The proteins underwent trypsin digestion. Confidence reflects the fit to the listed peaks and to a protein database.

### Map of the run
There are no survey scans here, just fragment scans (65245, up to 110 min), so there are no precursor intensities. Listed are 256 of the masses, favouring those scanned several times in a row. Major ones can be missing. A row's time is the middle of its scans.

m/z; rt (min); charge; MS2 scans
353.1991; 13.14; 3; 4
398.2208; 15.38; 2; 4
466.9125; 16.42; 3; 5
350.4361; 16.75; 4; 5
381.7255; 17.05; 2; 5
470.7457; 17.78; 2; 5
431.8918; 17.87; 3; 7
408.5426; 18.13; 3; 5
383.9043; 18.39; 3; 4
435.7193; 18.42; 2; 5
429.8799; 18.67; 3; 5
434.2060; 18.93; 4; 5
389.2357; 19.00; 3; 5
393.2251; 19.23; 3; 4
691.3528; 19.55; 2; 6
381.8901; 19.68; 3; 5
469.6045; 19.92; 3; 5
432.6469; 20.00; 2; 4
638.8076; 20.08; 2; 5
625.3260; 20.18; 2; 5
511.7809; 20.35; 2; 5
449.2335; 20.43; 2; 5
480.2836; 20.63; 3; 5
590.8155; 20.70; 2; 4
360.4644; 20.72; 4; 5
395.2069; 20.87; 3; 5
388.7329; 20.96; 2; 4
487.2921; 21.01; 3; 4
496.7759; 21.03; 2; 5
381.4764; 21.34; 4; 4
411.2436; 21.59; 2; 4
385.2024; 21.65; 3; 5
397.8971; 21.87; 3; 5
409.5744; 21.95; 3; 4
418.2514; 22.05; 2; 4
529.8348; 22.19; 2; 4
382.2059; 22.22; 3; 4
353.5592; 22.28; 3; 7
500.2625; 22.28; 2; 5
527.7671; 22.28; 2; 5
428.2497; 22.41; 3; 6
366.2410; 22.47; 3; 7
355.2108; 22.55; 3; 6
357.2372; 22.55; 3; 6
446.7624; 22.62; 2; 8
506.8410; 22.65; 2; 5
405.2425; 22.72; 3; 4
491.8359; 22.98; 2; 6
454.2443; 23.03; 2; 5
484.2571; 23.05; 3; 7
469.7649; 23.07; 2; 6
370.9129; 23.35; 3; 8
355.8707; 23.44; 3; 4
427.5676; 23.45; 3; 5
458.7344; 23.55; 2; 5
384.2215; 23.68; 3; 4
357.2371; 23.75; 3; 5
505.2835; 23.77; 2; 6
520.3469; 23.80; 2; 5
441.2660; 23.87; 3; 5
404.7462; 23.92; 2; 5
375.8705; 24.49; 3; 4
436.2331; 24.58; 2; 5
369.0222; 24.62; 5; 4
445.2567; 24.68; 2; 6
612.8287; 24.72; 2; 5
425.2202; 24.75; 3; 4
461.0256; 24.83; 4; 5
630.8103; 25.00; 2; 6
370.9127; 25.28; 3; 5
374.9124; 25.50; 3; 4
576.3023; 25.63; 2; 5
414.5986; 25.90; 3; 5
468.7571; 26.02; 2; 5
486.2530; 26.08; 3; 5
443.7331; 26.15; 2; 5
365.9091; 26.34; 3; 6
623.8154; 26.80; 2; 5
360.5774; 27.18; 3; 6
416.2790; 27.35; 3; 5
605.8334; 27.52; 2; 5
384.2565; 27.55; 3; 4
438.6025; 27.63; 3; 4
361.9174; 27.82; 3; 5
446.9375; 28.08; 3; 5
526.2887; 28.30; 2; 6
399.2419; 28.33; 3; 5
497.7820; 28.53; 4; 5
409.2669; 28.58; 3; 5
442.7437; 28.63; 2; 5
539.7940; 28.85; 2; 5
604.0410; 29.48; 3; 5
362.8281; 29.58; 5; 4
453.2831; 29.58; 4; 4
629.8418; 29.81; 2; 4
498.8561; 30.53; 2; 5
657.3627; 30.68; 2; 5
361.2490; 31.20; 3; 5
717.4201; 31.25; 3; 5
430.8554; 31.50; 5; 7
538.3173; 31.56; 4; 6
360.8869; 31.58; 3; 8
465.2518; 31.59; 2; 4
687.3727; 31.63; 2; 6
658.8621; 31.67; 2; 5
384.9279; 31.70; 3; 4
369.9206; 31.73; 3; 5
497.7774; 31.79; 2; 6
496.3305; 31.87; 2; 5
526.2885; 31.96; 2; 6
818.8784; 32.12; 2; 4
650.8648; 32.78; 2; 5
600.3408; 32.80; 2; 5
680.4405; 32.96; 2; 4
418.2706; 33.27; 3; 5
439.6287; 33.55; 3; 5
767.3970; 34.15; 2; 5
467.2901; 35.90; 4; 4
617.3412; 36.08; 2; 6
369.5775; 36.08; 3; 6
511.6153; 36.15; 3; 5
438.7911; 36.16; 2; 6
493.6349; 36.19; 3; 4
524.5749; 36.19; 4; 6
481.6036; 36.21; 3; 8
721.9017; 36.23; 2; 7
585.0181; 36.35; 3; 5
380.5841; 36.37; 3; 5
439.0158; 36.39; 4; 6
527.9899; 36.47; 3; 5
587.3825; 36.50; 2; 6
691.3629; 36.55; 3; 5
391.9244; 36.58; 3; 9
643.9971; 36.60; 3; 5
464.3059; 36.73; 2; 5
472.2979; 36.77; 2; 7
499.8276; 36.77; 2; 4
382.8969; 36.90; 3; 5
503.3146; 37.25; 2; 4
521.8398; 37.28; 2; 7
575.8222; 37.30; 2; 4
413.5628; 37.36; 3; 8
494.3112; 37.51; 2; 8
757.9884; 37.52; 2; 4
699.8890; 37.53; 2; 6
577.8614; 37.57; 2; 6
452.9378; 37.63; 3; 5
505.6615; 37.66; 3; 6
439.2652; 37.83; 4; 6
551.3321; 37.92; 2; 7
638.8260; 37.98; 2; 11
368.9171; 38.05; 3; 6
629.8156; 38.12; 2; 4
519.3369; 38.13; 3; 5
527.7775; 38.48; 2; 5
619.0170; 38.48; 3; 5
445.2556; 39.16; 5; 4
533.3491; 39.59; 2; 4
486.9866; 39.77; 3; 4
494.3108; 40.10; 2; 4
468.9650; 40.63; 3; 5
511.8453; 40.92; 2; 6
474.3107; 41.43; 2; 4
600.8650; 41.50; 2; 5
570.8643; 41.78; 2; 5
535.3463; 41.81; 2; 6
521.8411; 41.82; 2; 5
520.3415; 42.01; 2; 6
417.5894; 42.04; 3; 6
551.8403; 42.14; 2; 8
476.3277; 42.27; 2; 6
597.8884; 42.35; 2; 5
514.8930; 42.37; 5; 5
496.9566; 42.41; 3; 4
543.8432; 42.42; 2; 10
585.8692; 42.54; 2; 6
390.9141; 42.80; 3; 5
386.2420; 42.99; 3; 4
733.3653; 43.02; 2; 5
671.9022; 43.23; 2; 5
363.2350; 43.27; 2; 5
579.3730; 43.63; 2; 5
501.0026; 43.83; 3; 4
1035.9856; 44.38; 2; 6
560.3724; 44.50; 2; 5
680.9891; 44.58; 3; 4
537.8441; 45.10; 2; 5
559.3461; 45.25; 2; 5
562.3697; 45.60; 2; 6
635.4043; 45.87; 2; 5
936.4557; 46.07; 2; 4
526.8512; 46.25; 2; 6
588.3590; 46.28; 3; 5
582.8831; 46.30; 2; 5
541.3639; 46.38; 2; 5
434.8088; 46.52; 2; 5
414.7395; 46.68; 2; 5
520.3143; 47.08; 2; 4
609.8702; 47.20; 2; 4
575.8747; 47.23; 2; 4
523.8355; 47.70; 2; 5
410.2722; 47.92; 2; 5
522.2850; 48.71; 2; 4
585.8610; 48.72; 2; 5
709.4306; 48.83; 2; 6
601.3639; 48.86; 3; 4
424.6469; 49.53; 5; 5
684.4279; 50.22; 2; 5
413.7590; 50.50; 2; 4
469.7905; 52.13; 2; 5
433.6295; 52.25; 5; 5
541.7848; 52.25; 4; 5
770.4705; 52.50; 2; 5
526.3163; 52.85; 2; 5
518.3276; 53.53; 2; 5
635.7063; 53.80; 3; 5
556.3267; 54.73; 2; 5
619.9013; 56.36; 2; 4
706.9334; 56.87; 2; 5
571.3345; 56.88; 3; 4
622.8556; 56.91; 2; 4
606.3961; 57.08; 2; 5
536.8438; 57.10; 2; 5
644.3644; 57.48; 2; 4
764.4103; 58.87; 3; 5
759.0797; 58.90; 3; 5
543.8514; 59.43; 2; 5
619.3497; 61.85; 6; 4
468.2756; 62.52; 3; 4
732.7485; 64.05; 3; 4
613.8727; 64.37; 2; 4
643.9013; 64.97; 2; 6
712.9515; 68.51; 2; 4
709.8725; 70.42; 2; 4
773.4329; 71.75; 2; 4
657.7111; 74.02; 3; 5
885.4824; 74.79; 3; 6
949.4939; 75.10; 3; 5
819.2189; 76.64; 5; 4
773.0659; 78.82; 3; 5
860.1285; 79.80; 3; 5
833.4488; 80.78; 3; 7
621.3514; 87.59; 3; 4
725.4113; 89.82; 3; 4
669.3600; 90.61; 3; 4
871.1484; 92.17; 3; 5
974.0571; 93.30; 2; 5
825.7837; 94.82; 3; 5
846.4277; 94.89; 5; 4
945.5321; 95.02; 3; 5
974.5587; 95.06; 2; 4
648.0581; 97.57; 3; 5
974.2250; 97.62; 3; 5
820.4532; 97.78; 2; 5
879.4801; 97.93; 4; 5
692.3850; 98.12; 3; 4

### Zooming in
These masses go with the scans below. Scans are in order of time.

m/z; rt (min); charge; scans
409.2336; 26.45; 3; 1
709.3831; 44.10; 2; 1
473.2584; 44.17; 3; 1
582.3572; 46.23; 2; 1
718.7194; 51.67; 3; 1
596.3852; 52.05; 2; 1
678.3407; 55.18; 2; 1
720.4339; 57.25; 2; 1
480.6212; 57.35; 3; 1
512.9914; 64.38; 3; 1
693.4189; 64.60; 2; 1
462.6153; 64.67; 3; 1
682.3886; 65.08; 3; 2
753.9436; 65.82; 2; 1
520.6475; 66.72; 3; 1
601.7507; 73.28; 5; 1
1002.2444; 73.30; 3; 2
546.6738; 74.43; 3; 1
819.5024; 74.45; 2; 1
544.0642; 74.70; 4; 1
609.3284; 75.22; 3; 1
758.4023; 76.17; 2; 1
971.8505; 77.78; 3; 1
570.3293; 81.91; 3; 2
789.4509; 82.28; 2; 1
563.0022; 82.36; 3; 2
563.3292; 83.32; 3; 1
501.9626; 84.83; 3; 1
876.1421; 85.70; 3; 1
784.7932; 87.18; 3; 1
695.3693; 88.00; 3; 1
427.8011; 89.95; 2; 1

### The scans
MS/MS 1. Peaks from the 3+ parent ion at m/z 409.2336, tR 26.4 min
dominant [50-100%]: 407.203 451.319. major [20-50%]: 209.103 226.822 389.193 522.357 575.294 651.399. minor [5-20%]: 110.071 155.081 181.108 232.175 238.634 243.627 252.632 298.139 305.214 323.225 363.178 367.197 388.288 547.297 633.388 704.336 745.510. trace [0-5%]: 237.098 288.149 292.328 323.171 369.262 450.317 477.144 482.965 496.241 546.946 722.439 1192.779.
Fragment ions:
  451.319 y1
  522.357 y2
  651.399 y3
  722.439 y4
  209.103 b2
  407.203 b4
  252.632 b5^2
  575.294 b6
  288.149 b6^2
  704.336 b7
  633.388 y3-H2O
  389.193 b4-H2O
  243.627 b5-H2O^2
  181.108 a2
  547.297 a6
  298.139 internal PAE
  367.197 internal APTP
  496.241 internal PTPAE
  110.071 imm H
  305.214 cleaved tag
Interpretation: HAPTPAEAK[TMTpro]
Confidence: 0.99

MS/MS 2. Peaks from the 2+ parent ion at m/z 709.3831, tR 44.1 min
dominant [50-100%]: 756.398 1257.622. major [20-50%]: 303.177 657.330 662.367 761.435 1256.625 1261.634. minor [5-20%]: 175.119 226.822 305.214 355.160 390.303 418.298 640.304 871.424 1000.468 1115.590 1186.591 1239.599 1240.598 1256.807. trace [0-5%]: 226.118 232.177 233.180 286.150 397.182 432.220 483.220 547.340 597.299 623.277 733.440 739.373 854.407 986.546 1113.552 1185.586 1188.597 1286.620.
Fragment ions:
  175.119 y1
  303.177 y2
  432.220 y3
  657.330 y5
  756.398 y6
  871.424 y7
  1000.468 y8
  418.298 b1
  547.340 b2
  662.367 b3
  761.435 b4
  986.546 b6
  1115.590 b7
  286.150 y2-NH3
  640.304 y5-NH3
  739.373 y6-NH3
  390.303 a1
  733.440 a4
  226.118 internal PQ
  355.160 internal PQE
  483.220 internal PQEQ
  305.214 cleaved tag
Interpretation: [TMTpro]-IEDVPQEQR
Confidence: 0.99

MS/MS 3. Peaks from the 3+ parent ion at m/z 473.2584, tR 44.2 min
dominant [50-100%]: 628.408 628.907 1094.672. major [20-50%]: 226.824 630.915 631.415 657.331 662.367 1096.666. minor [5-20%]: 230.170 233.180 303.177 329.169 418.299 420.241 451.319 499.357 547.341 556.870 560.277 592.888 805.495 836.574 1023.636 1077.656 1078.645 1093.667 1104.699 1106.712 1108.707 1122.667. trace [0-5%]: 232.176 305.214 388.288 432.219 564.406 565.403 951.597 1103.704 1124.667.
Same neutral mass as scan 2, at another charge and at about the same time. Recurring here: that scan's b1, b2, b3, y2, y3 and y5.
Fragment ions:
  303.177 y2
  432.219 y3
  560.277 y4
  657.331 y5
  329.169 y5^2
  418.299 b1
  547.341 b2
  662.367 b3
  305.214 cleaved tag
Interpretation: [TMTpro]-IEDVPQEQR
Confidence: 0.99

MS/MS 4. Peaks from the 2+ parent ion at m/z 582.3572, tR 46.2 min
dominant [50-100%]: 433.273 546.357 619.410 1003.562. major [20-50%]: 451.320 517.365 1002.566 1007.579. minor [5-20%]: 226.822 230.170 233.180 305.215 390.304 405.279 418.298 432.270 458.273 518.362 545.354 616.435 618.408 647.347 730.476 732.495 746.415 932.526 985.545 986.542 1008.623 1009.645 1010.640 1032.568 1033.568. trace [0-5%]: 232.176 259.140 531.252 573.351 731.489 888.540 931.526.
Fragment ions:
  647.347 y6
  746.415 y7
  418.298 b1
  517.365 b2
  616.435 b3
  730.476 b4
  888.540 b6
  259.140 y2-NH3
  531.252 y5-NH3
  390.304 a1
  573.351 precursor-H2O^2
  305.215 cleaved tag
Interpretation: [TMTpro]-LVVNSATR
Confidence: 0.90

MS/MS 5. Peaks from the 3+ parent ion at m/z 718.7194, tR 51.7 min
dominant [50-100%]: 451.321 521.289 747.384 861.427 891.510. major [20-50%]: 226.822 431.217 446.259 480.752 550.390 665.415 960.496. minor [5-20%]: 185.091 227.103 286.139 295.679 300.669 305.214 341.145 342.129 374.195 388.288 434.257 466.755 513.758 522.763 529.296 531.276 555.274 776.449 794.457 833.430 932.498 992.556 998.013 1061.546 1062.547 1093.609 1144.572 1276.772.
Fragment ions:
  451.321 y1
  550.390 y2
  665.415 y3
  794.457 y4
  891.510 y5
  446.259 y5^2
  992.556 y6
  1093.609 y7
  434.257 b1
  521.289 b2
  747.384 b4
  861.427 b5
  960.496 b6
  1061.546 b7
  776.449 y4-H2O
  1144.572 b8-H2O
  833.430 a5
  932.498 a6
  185.091 internal SP
  227.103 internal PE
  341.145 internal PEN
  342.129 internal PED
  305.214 cleaved tag
  1062.547 b7+i
Interpretation: [TMTpro]-ESPENVTTTPEDVK[TMTpro]
Confidence: 0.99

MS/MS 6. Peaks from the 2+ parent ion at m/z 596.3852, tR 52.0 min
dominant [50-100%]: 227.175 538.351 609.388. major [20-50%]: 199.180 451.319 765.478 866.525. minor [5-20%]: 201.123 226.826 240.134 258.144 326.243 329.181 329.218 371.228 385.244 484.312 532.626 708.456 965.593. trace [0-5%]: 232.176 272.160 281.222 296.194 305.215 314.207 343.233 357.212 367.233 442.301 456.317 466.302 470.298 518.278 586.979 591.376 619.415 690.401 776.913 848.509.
Fragment ions:
  451.319 y1
  538.351 y2
  609.388 y3
  708.456 y4
  765.478 y5
  866.525 y6
  965.593 y7
  227.175 b2
  326.243 b3
  484.312 b5
  591.376 y3-H2O
  848.509 y6-H2O
  466.302 b5-H2O
  199.180 a2
  456.317 a5
  201.123 internal VT
  240.134 internal VTG-H2O
  258.144 internal VTG
  296.194 internal LVT-H2O
  314.207 internal LVT
  329.181 internal TGVA
  357.212 internal VTGV
  371.228 internal LVTG
  305.215 cleaved tag
Interpretation: ILVTGVASK[TMTpro]
Confidence: 0.99

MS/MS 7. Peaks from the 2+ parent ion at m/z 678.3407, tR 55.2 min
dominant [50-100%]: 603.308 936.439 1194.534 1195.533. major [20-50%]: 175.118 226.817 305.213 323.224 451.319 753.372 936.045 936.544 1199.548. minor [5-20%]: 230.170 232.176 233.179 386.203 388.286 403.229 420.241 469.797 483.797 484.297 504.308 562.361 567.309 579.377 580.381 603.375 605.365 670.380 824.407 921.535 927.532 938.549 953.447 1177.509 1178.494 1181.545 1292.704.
Fragment ions:
  175.118 y1
  403.229 y3
  603.308 y5
  936.439 y8
  420.241 b1
  567.309 b2
  753.372 b4
  824.407 b5
  953.447 b6
  386.203 y3-NH3
  305.213 cleaved tag
Interpretation: [TMTpro]-DFADAELDR
Confidence: 0.99

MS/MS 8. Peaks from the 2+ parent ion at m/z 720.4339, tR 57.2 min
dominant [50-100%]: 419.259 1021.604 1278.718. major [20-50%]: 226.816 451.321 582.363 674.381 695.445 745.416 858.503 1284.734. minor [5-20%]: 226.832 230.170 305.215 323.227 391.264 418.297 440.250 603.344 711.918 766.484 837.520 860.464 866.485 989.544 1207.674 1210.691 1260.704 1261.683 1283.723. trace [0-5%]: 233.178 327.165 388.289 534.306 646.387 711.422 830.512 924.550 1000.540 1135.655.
Fragment ions:
  451.321 y1
  582.363 y2
  695.445 y3
  766.484 y4
  837.520 y5
  924.550 y6
  1021.604 y7
  419.259 b1
  603.344 b3
  674.381 b4
  745.416 b5
  858.503 b6
  989.544 b7
  391.264 a1
  646.387 a4
  830.512 a6
  711.422 precursor-H2O^2
  711.918 precursor-NH3^2
  327.165 internal PSAA
  440.250 internal PSAAL
  305.215 cleaved tag
Interpretation: [TMTpro]-NPSAALMK[TMTpro]
Confidence: 0.90

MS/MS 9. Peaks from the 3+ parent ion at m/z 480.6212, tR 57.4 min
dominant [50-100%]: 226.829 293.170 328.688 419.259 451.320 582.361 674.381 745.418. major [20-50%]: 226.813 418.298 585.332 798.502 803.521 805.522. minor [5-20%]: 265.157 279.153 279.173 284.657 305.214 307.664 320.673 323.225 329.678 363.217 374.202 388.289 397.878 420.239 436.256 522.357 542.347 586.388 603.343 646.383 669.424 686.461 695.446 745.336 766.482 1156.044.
The same neutral mass as scan 8, in a different charge state and at about the same time. Recurring here: that scan's b1, b3, b4, b5, y1, y2, y3 and y4.
Fragment ions:
  451.320 y1
  582.361 y2
  695.446 y3
  766.482 y4
  419.259 b1
  603.343 b3
  674.381 b4
  745.418 b5
  585.332 b3-H2O
  646.383 a4
  305.214 cleaved tag
Interpretation: [TMTpro]-NPSAALMK[TMTpro]
Confidence: 0.99

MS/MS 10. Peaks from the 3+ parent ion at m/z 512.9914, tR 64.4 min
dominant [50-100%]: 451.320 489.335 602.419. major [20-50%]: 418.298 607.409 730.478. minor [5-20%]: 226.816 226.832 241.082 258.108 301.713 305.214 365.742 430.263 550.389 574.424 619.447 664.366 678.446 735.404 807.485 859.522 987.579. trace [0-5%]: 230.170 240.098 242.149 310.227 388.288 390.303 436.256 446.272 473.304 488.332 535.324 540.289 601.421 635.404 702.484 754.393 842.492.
Fragment ions:
  451.320 y1
  550.389 y2
  607.409 y3
  678.446 y4
  807.485 y5
  418.298 b1
  489.335 b2
  602.419 b3
  730.478 b4
  859.522 b5
  987.579 b7
  842.492 b5-NH3
  390.303 a1
  574.424 a3
  702.484 a4
  240.098 internal QE-H2O
  242.149 internal LQ
  258.108 internal QE
  305.214 cleaved tag
Interpretation: [TMTpro]-LALQEAGVK[TMTpro]
Confidence: 0.99

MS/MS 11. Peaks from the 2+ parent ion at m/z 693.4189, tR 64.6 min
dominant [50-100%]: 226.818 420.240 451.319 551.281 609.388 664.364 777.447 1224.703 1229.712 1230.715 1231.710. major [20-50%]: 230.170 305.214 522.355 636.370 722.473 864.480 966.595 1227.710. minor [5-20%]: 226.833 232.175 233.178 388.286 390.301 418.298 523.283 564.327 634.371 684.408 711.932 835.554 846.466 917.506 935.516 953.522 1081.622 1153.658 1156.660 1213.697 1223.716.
Fragment ions:
  451.319 y1
  522.355 y2
  609.388 y3
  722.473 y4
  835.554 y5
  966.595 y6
  420.240 b1
  551.281 b2
  664.364 b3
  777.447 b4
  864.480 b5
  935.516 b6
  846.466 b5-H2O
  917.506 b6-H2O
  523.283 a2
  636.370 a3
  684.408 precursor-H2O^2
  305.214 cleaved tag
Interpretation: [TMTpro]-DMILSAK[TMTpro]
Confidence: 0.65
Competing matches: [TMTpro]-DMIISAK[TMTpro] 0.35
I/L variants: identical fragment masses.

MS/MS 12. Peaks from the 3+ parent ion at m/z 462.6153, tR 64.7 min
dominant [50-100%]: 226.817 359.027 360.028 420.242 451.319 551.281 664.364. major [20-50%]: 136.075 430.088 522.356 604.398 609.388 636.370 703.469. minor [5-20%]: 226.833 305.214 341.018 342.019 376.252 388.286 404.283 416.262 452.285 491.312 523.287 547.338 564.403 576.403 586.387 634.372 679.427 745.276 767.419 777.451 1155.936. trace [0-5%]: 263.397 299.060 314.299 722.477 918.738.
Fragment ions:
  451.319 y1
  522.356 y2
  609.388 y3
  722.477 y4
  420.242 b1
  551.281 b2
  664.364 b3
  777.451 b4
  523.287 a2
  636.370 a3
  305.214 cleaved tag
Interpretation: [TMTpro]-DMILSAK[TMTpro]
Confidence: 0.65
Competing matches: [TMTpro]-DMIISAK[TMTpro] 0.35
I/L variants: identical fragment masses.

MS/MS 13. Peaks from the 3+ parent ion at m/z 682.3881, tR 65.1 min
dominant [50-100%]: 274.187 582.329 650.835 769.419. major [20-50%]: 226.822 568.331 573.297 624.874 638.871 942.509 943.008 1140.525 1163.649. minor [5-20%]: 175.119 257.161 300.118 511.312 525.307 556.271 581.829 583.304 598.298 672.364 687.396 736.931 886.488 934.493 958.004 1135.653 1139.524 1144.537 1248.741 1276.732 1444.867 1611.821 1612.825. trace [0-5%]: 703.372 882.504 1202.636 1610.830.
Fragment ions:
  175.119 y1
  274.187 y2
  573.297 y5
  672.364 y6
  769.419 y7
  882.504 y8
  525.307 b6^2
  1163.649 b7
  582.329 b7^2
  1276.732 b8
  638.871 b8^2
  687.396 b9^2
  736.931 b10^2
  886.488 b13^2
  257.161 y2-NH3
  556.271 y5-NH3
  1135.653 a7
  1248.741 a8
  300.118 internal PSD
Interpretation: [TMTpro]-RLLTTC[Carbamidomethyl]NIPVPSDVR
Confidence: 0.99

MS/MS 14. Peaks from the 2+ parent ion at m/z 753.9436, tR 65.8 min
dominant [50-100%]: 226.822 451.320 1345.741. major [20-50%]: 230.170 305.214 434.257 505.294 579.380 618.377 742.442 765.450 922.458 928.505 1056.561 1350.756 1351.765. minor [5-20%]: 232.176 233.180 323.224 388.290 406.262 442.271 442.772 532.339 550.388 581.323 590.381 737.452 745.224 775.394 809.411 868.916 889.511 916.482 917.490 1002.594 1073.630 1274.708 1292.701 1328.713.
Fragment ions:
  451.320 y1
  579.380 y2
  742.442 y3
  889.511 y4
  1002.594 y5
  1073.630 y6
  434.257 b1
  505.294 b2
  618.377 b3
  765.450 b4
  928.505 b5
  1056.561 b6
  406.262 a1
  590.381 a3
  737.452 a4
  305.214 cleaved tag
Interpretation: [TMTpro]-EALFYQK[TMTpro]
Confidence: 0.99

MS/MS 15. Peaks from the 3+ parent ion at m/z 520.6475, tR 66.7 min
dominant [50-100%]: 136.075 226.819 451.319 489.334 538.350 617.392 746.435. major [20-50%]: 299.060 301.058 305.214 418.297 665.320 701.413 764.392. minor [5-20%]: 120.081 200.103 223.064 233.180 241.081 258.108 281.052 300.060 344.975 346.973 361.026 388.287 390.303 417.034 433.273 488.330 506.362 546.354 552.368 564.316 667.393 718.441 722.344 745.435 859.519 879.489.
Fragment ions:
  451.319 y1
  538.350 y2
  701.413 y3
  418.297 b1
  489.334 b2
  617.392 b3
  746.435 b4
  859.519 b5
  390.303 a1
  718.441 a4
  200.103 internal AQ
  258.108 internal QE
  136.075 imm Y
  305.214 cleaved tag
Interpretation: [TMTpro]-LAQELYSK[TMTpro]
Confidence: 0.99

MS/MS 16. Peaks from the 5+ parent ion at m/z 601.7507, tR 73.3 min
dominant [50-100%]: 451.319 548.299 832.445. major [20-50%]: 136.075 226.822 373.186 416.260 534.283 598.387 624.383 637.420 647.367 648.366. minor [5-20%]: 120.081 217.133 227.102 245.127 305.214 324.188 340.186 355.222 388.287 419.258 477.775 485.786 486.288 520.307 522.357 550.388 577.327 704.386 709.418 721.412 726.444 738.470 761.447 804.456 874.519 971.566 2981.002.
Fragment ions:
  451.319 y1
  550.388 y2
  637.420 y3
  738.470 y4
  419.258 b1
  548.299 b2
  647.367 b3
  624.383 b6^2
  520.307 a2
  340.186 internal PEL
  136.075 imm Y
  305.214 cleaved tag
Interpretation: [TMTpro]-NEVPAK[TMTpro]PELVSPAYYTSVK[TMTpro]
Confidence: 0.90
Probable co-eluting peptide: [TMTpro]-GGDLGQPFQFK[TMTpro]/3 at m/z 601.34, with b3 534.283, y2 598.387, b5 704.386, y3 726.444, b6 832.445

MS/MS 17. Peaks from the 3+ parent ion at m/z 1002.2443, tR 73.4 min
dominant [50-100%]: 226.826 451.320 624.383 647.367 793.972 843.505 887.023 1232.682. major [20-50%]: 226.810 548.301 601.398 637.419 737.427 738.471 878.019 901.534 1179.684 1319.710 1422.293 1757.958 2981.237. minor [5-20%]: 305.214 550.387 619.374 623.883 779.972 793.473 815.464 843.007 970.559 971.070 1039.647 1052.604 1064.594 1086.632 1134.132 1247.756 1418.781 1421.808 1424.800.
Same neutral mass as scan 16, in a different charge state and at about the same time. The peaks in common include that scan's b2, b3, b6^2, y1, y2, y3 and y4.
Fragment ions:
  451.320 y1
  550.387 y2
  637.419 y3
  738.471 y4
  901.534 y5
  1064.594 y6
  1232.682 y8
  1319.710 y9
  1418.781 y10
  1757.958 y13
  1179.684 y16^2
  548.301 b2
  647.367 b3
  815.464 b5
  1247.756 b6
  624.383 b6^2
  737.427 b8^2
  793.972 b9^2
  843.505 b10^2
  887.023 b11^2
  971.070 b13^2
  1052.604 b14^2
  1134.132 b15^2
  1086.632 y14-H2O^2
  878.019 b11-H2O^2
  619.374 a3
  601.398 internal PAK[TMTpro]
  305.214 cleaved tag
Interpretation: [TMTpro]-NEVPAK[TMTpro]PELVSPAYYTSVK[TMTpro]
Confidence: 0.99

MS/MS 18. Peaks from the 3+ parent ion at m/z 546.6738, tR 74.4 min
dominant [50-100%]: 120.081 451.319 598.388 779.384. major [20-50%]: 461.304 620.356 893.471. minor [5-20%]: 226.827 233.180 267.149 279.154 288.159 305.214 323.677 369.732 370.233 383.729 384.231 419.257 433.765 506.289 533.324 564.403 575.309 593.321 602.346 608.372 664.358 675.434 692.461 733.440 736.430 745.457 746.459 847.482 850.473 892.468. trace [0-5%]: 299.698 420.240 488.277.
Fragment ions:
  451.319 y1
  564.403 y2
  692.461 y3
  420.240 b1
  533.324 b2
  620.356 b3
  733.440 b4
  847.482 b5
  675.434 y3-NH3
  602.346 b3-H2O
  305.214 cleaved tag
Interpretation: [TMTpro]-DLSLNVQLK[TMTpro]
Confidence: 0.99
Probable co-eluting peptide: [TMTpro]-NSSADLFFK[TMTpro]/3 at m/z 546.31, with b2 506.289, b3 593.321, y2 598.388, b4 664.358, y3 745.457, b5 779.384, b6 892.468

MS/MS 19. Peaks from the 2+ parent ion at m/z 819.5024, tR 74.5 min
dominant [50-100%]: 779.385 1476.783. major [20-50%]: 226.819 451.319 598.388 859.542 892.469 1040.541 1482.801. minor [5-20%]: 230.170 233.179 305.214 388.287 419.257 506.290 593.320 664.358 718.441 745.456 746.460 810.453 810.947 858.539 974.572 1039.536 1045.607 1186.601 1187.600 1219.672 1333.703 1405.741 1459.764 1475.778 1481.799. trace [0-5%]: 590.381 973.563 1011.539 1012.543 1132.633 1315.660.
Fragment ions:
  451.319 y1
  305.214 cleaved tag
Interpretation: [TMTpro]-DLSLNVQLK[TMTpro]
Confidence: 0.60
Probable co-eluting peptide: [TMTpro]-NSSADLFFK[TMTpro]/2 at m/z 818.96, with b2 506.290, b3 593.320, y2 598.388, b4 664.358, y3 745.456, b5 779.385, y4 858.539, b6 892.469, y5 973.563, b7 1039.536, b8 1186.601

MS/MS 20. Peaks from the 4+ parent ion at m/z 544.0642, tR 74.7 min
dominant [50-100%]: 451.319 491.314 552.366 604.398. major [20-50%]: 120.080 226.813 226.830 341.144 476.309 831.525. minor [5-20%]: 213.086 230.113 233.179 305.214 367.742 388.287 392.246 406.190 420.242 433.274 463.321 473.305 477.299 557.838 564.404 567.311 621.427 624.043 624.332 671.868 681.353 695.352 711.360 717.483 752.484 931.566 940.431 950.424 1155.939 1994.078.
Fragment ions:
  451.319 y1
  552.366 y2
  752.484 y4
  671.868 y9^2
  392.246 b1
  491.314 b2
  604.398 b3
  717.483 b4
  831.525 b5
  367.742 y4-H2O^2
  473.305 b2-H2O
  463.321 a2
  213.086 internal PD
  341.144 internal PDQ
  305.214 cleaved tag
Interpretation: [TMTpro]-SVILNPDQYSSLTK[TMTpro]
Confidence: 0.99

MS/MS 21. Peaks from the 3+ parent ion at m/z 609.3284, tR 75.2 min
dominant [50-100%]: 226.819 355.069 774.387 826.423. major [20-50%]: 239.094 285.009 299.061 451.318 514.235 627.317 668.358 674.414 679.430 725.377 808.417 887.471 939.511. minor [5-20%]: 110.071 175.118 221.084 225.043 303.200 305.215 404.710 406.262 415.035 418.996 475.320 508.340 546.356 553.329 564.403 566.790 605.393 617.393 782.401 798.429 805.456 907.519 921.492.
Fragment ions:
  175.118 y1
  514.235 y4
  627.317 y5
  774.387 y6
  887.471 y7
  406.262 b1
  553.329 b2
  668.358 b3
  725.377 b4
  826.423 b5
  939.511 b6
  808.417 b5-H2O
  921.492 b6-H2O
  798.429 a5
  110.071 imm H
  305.215 cleaved tag
Interpretation: [TMTpro]-TFN[Deamidated]GTIIFISHDR
Confidence: 0.99

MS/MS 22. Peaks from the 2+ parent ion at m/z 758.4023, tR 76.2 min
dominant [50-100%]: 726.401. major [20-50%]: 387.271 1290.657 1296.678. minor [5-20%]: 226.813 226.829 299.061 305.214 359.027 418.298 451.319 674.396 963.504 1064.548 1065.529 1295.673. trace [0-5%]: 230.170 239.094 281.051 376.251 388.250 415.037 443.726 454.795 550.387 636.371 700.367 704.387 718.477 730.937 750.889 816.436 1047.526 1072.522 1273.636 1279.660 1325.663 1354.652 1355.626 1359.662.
Fragment ions:
  387.271 y3
  816.436 y7
  963.504 y8
  1064.548 y9
  700.367 b3
  1047.526 y9-NH3
  636.371 b3-CH4SO
  1065.529 b7-CH4SO
  726.401 precursor-CH4SO^2
  305.214 cleaved tag
Interpretation: [TMTpro]-M[Oxidation]TFWAGDLVR
Confidence: 0.90

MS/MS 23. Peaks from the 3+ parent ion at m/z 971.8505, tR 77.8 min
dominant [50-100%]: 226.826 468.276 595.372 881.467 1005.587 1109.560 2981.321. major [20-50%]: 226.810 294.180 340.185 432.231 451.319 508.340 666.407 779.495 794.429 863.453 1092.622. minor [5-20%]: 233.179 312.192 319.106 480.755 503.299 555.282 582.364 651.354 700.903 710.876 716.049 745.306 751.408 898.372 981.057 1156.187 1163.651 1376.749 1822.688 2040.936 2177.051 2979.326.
Fragment ions:
  451.319 y1
  508.340 y2
  595.372 y3
  666.407 y4
  779.495 y5
  1005.587 y7
  503.299 y7^2
  1092.622 y8
  1163.651 y9
  468.276 b1
  794.429 b4
  881.467 b5
  1109.560 b7
  863.453 b5-H2O
  294.180 internal PLT-H2O
  312.192 internal PLT
  319.106 internal C[Carbamidomethyl]AS
  340.185 internal PEL
Interpretation: [TMTpro]-YPTQSPMPLTVAC[Carbamidomethyl]ASPELASGK[TMTpro]
Confidence: 0.99

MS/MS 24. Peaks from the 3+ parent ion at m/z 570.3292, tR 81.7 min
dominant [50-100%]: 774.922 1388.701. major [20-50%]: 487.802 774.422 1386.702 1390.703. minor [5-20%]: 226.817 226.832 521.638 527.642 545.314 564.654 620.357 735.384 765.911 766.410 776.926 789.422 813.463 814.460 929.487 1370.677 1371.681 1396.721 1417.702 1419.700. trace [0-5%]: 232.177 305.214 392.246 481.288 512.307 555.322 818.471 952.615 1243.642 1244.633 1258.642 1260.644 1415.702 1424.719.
Fragment ions: no ion series assigned
Interpretation: unknown

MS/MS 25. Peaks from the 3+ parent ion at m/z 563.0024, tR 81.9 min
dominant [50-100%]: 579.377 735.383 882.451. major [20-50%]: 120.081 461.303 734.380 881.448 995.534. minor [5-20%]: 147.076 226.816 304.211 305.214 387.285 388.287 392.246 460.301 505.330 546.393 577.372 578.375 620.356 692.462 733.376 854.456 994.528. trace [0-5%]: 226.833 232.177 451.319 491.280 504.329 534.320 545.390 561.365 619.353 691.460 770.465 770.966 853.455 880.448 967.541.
Fragment ions:
  147.076 y1
  579.377 y2
  692.462 y3
  534.320 y6^2
  392.246 b1
  505.330 b2
  620.356 b3
  735.383 b4
  882.451 b5
  995.534 b6
  770.966 b8^2
  561.365 y2-H2O
  854.456 a5
  967.541 a6
  546.393 internal IK[TMTpro]
  120.081 imm F
  305.214 cleaved tag
Interpretation: [TMTpro]-SLDDFLIK[TMTpro]Q
Confidence: 0.99

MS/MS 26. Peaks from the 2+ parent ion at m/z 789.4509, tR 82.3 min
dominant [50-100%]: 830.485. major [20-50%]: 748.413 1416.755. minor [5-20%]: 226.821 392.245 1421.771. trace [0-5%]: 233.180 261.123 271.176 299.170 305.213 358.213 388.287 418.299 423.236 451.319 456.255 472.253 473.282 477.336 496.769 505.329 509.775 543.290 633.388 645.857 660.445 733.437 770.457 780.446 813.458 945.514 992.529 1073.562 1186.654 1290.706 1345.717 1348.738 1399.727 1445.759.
Fragment ions:
  473.282 y4
  733.437 y6
  830.485 y7
  945.514 y8
  1073.562 y9
  1186.654 y10
  392.245 b1
  505.329 b2
  633.388 b3
  748.413 b4
  992.529 b6
  1290.706 b9
  271.176 y2-NH3
  456.255 y4-NH3
  813.458 y7-NH3
  477.336 a2
  780.446 precursor-H2O^2
  299.170 internal LNA
  358.213 internal PFL
  472.253 internal PFLN
  543.290 internal PFLNA
  305.213 cleaved tag
Interpretation: [TMTpro]-SLQDPFLNALR
Confidence: 0.99

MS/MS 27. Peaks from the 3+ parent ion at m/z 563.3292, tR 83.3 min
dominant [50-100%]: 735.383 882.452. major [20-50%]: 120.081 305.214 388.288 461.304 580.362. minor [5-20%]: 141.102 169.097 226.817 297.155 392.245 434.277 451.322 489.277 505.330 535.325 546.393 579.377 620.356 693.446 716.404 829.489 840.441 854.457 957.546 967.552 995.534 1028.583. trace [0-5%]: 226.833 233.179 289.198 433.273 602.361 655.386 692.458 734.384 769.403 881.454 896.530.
Compared with scan 25, this peptide measures about 0.98 Da heavier. Recurring here: that scan's b1, b2, b3, b4, b5 and b6. Moved by the same mass: that scan's y2 to 580.362, y3 to 693.446.
Fragment ions:
  580.362 y2
  693.446 y3
  392.245 b1
  505.330 b2
  620.356 b3
  735.383 b4
  882.452 b5
  995.534 b6
  854.457 a5
  546.393 internal IK[TMTpro]
  120.081 imm F
  305.214 cleaved tag
Interpretation: [TMTpro]-SLDDFLIK[TMTpro]Q[Deamidated]
Confidence: 0.98

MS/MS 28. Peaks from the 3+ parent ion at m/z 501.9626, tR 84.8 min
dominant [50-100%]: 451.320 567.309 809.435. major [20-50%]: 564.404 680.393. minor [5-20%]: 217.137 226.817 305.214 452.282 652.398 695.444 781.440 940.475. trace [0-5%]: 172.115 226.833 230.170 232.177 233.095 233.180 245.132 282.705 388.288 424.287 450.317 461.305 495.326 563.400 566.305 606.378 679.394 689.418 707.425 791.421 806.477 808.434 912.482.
Fragment ions:
  451.320 y1
  564.404 y2
  282.705 y2^2
  695.444 y3
  452.282 b1
  567.309 b2
  680.393 b3
  809.435 b4
  940.475 b5
  806.477 y4-H2O
  791.421 b4-H2O
  424.287 a1
  652.398 a3
  781.440 a4
  912.482 a5
  217.137 internal ML-CO
  245.132 internal ML
  305.214 cleaved tag
Interpretation: [TMTpro]-FDLEMLK[TMTpro]
Confidence: 0.99

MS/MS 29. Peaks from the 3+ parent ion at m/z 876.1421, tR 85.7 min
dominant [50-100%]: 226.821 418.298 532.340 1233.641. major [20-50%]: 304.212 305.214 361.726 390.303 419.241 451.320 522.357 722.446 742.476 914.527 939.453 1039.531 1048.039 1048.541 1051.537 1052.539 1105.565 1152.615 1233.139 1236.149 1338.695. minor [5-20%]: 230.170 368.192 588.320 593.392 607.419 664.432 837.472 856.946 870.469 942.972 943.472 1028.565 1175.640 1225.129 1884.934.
Fragment ions:
  451.320 y1
  607.419 y2
  304.212 y2^2
  722.446 y3
  361.726 y3^2
  837.472 y4
  419.241 y4^2
  1039.531 y6
  1152.615 y7
  1338.695 y8
  856.946 y11^2
  1884.934 y13
  942.972 y13^2
  1048.039 y15^2
  418.298 b1
  532.340 b2
  742.476 b4
  914.527 b6
  1028.565 b7
  1175.640 b8
  390.303 a1
  870.469 precursor-NH3^3
  305.214 cleaved tag
  943.472 y13^2+i
  1048.541 y15^2+i
Interpretation: [TMTpro]-LNPIGDNFIWLSDDDRK[TMTpro]
Confidence: 0.99

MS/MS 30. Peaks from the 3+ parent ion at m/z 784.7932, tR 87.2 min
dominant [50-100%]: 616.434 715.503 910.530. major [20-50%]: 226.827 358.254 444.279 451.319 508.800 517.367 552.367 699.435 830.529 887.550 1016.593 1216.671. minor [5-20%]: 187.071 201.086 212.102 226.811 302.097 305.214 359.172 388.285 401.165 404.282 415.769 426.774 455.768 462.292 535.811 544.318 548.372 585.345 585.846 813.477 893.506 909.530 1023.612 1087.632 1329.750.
Fragment ions:
  451.319 y1
  552.367 y2
  699.435 y3
  813.477 y4
  910.530 y5
  455.768 y5^2
  1023.612 y6
  404.282 b1
  517.367 b2
  616.434 b3
  715.503 b4
  830.529 b5
  887.550 b6
  1016.593 b7
  1087.632 b8
  1216.671 b9
  1329.750 b10
  893.506 y5-NH3
  187.071 internal GE
  201.086 internal EA
  212.102 internal PN
  302.097 internal DGE
  359.172 internal PNF
  401.165 internal VDGE
  305.214 cleaved tag
Interpretation: [TMTpro]-VIVVDGEAELLPNFTK[TMTpro]
Confidence: 0.99

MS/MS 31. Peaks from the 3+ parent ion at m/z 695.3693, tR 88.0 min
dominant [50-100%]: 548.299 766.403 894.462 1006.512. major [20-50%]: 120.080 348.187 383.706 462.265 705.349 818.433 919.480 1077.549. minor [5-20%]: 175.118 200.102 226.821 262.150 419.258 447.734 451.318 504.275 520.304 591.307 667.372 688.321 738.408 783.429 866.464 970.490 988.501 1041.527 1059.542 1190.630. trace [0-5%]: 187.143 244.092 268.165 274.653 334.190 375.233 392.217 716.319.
Fragment ions:
  175.118 y1
  262.150 y2
  375.233 y3
  462.265 y4
  591.307 y5
  705.349 y6
  818.433 y7
  919.480 y8
  1006.512 y9
  1077.549 y10
  1190.630 y11
  419.258 b1
  548.299 b2
  766.403 b4
  894.462 b5
  688.321 y6-NH3
  988.501 y9-H2O
  1059.542 y10-H2O
  520.304 a2
  667.372 a3
  738.408 a4
  866.464 a5
  200.102 internal AQ
  244.092 internal NE
  120.080 imm F
Interpretation: [TMTpro]-NEFAQLASTINESLSR
Confidence: 0.99

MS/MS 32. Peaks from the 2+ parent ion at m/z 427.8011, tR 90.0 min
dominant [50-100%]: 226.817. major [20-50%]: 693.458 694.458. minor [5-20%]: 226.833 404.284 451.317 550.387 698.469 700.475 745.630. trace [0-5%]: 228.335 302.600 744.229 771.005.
Fragment ions: no ion series assigned
Interpretation: no reliable match

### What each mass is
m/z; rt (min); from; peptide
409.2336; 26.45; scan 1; HAPTPAEAK[TMTpro]
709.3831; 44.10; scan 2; [TMTpro]-IEDVPQEQR
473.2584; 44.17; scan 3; [TMTpro]-IEDVPQEQR
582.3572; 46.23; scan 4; [TMTpro]-LVVNSATR
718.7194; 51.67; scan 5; [TMTpro]-ESPENVTTTPEDVK[TMTpro]
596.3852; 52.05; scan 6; ILVTGVASK[TMTpro]
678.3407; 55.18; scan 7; [TMTpro]-DFADAELDR
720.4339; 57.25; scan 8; [TMTpro]-NPSAALMK[TMTpro]
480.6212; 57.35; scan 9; [TMTpro]-NPSAALMK[TMTpro]
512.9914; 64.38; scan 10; [TMTpro]-LALQEAGVK[TMTpro]
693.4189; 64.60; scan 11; [TMTpro]-DMILSAK[TMTpro] (I or L uncertain)
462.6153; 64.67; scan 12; [TMTpro]-DMILSAK[TMTpro] (I or L uncertain)
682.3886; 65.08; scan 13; [TMTpro]-RLLTTC[Carbamidomethyl]NIPVPSDVR
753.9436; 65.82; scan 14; [TMTpro]-EALFYQK[TMTpro]
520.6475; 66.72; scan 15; [TMTpro]-LAQELYSK[TMTpro]
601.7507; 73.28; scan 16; [TMTpro]-NEVPAK[TMTpro]PELVSPAYYTSVK[TMTpro]
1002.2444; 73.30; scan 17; [TMTpro]-NEVPAK[TMTpro]PELVSPAYYTSVK[TMTpro]
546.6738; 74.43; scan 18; [TMTpro]-DLSLNVQLK[TMTpro]
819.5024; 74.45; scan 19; [TMTpro]-DLSLNVQLK[TMTpro] (uncertain)
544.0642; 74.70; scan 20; [TMTpro]-SVILNPDQYSSLTK[TMTpro]
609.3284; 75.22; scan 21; [TMTpro]-TFN[Deamidated]GTIIFISHDR
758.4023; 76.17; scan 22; [TMTpro]-M[Oxidation]TFWAGDLVR
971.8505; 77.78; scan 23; [TMTpro]-YPTQSPMPLTVAC[Carbamidomethyl]ASPELASGK[TMTpro]
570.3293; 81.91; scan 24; no label
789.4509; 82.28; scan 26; [TMTpro]-SLQDPFLNALR
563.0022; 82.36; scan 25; [TMTpro]-SLDDFLIK[TMTpro]Q
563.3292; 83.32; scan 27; [TMTpro]-SLDDFLIK[TMTpro]Q[Deamidated]
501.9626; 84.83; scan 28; [TMTpro]-FDLEMLK[TMTpro]
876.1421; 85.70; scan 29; [TMTpro]-LNPIGDNFIWLSDDDRK[TMTpro]
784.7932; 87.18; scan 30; [TMTpro]-VIVVDGEAELLPNFTK[TMTpro]
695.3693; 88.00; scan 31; [TMTpro]-NEFAQLASTINESLSR
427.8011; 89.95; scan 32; no label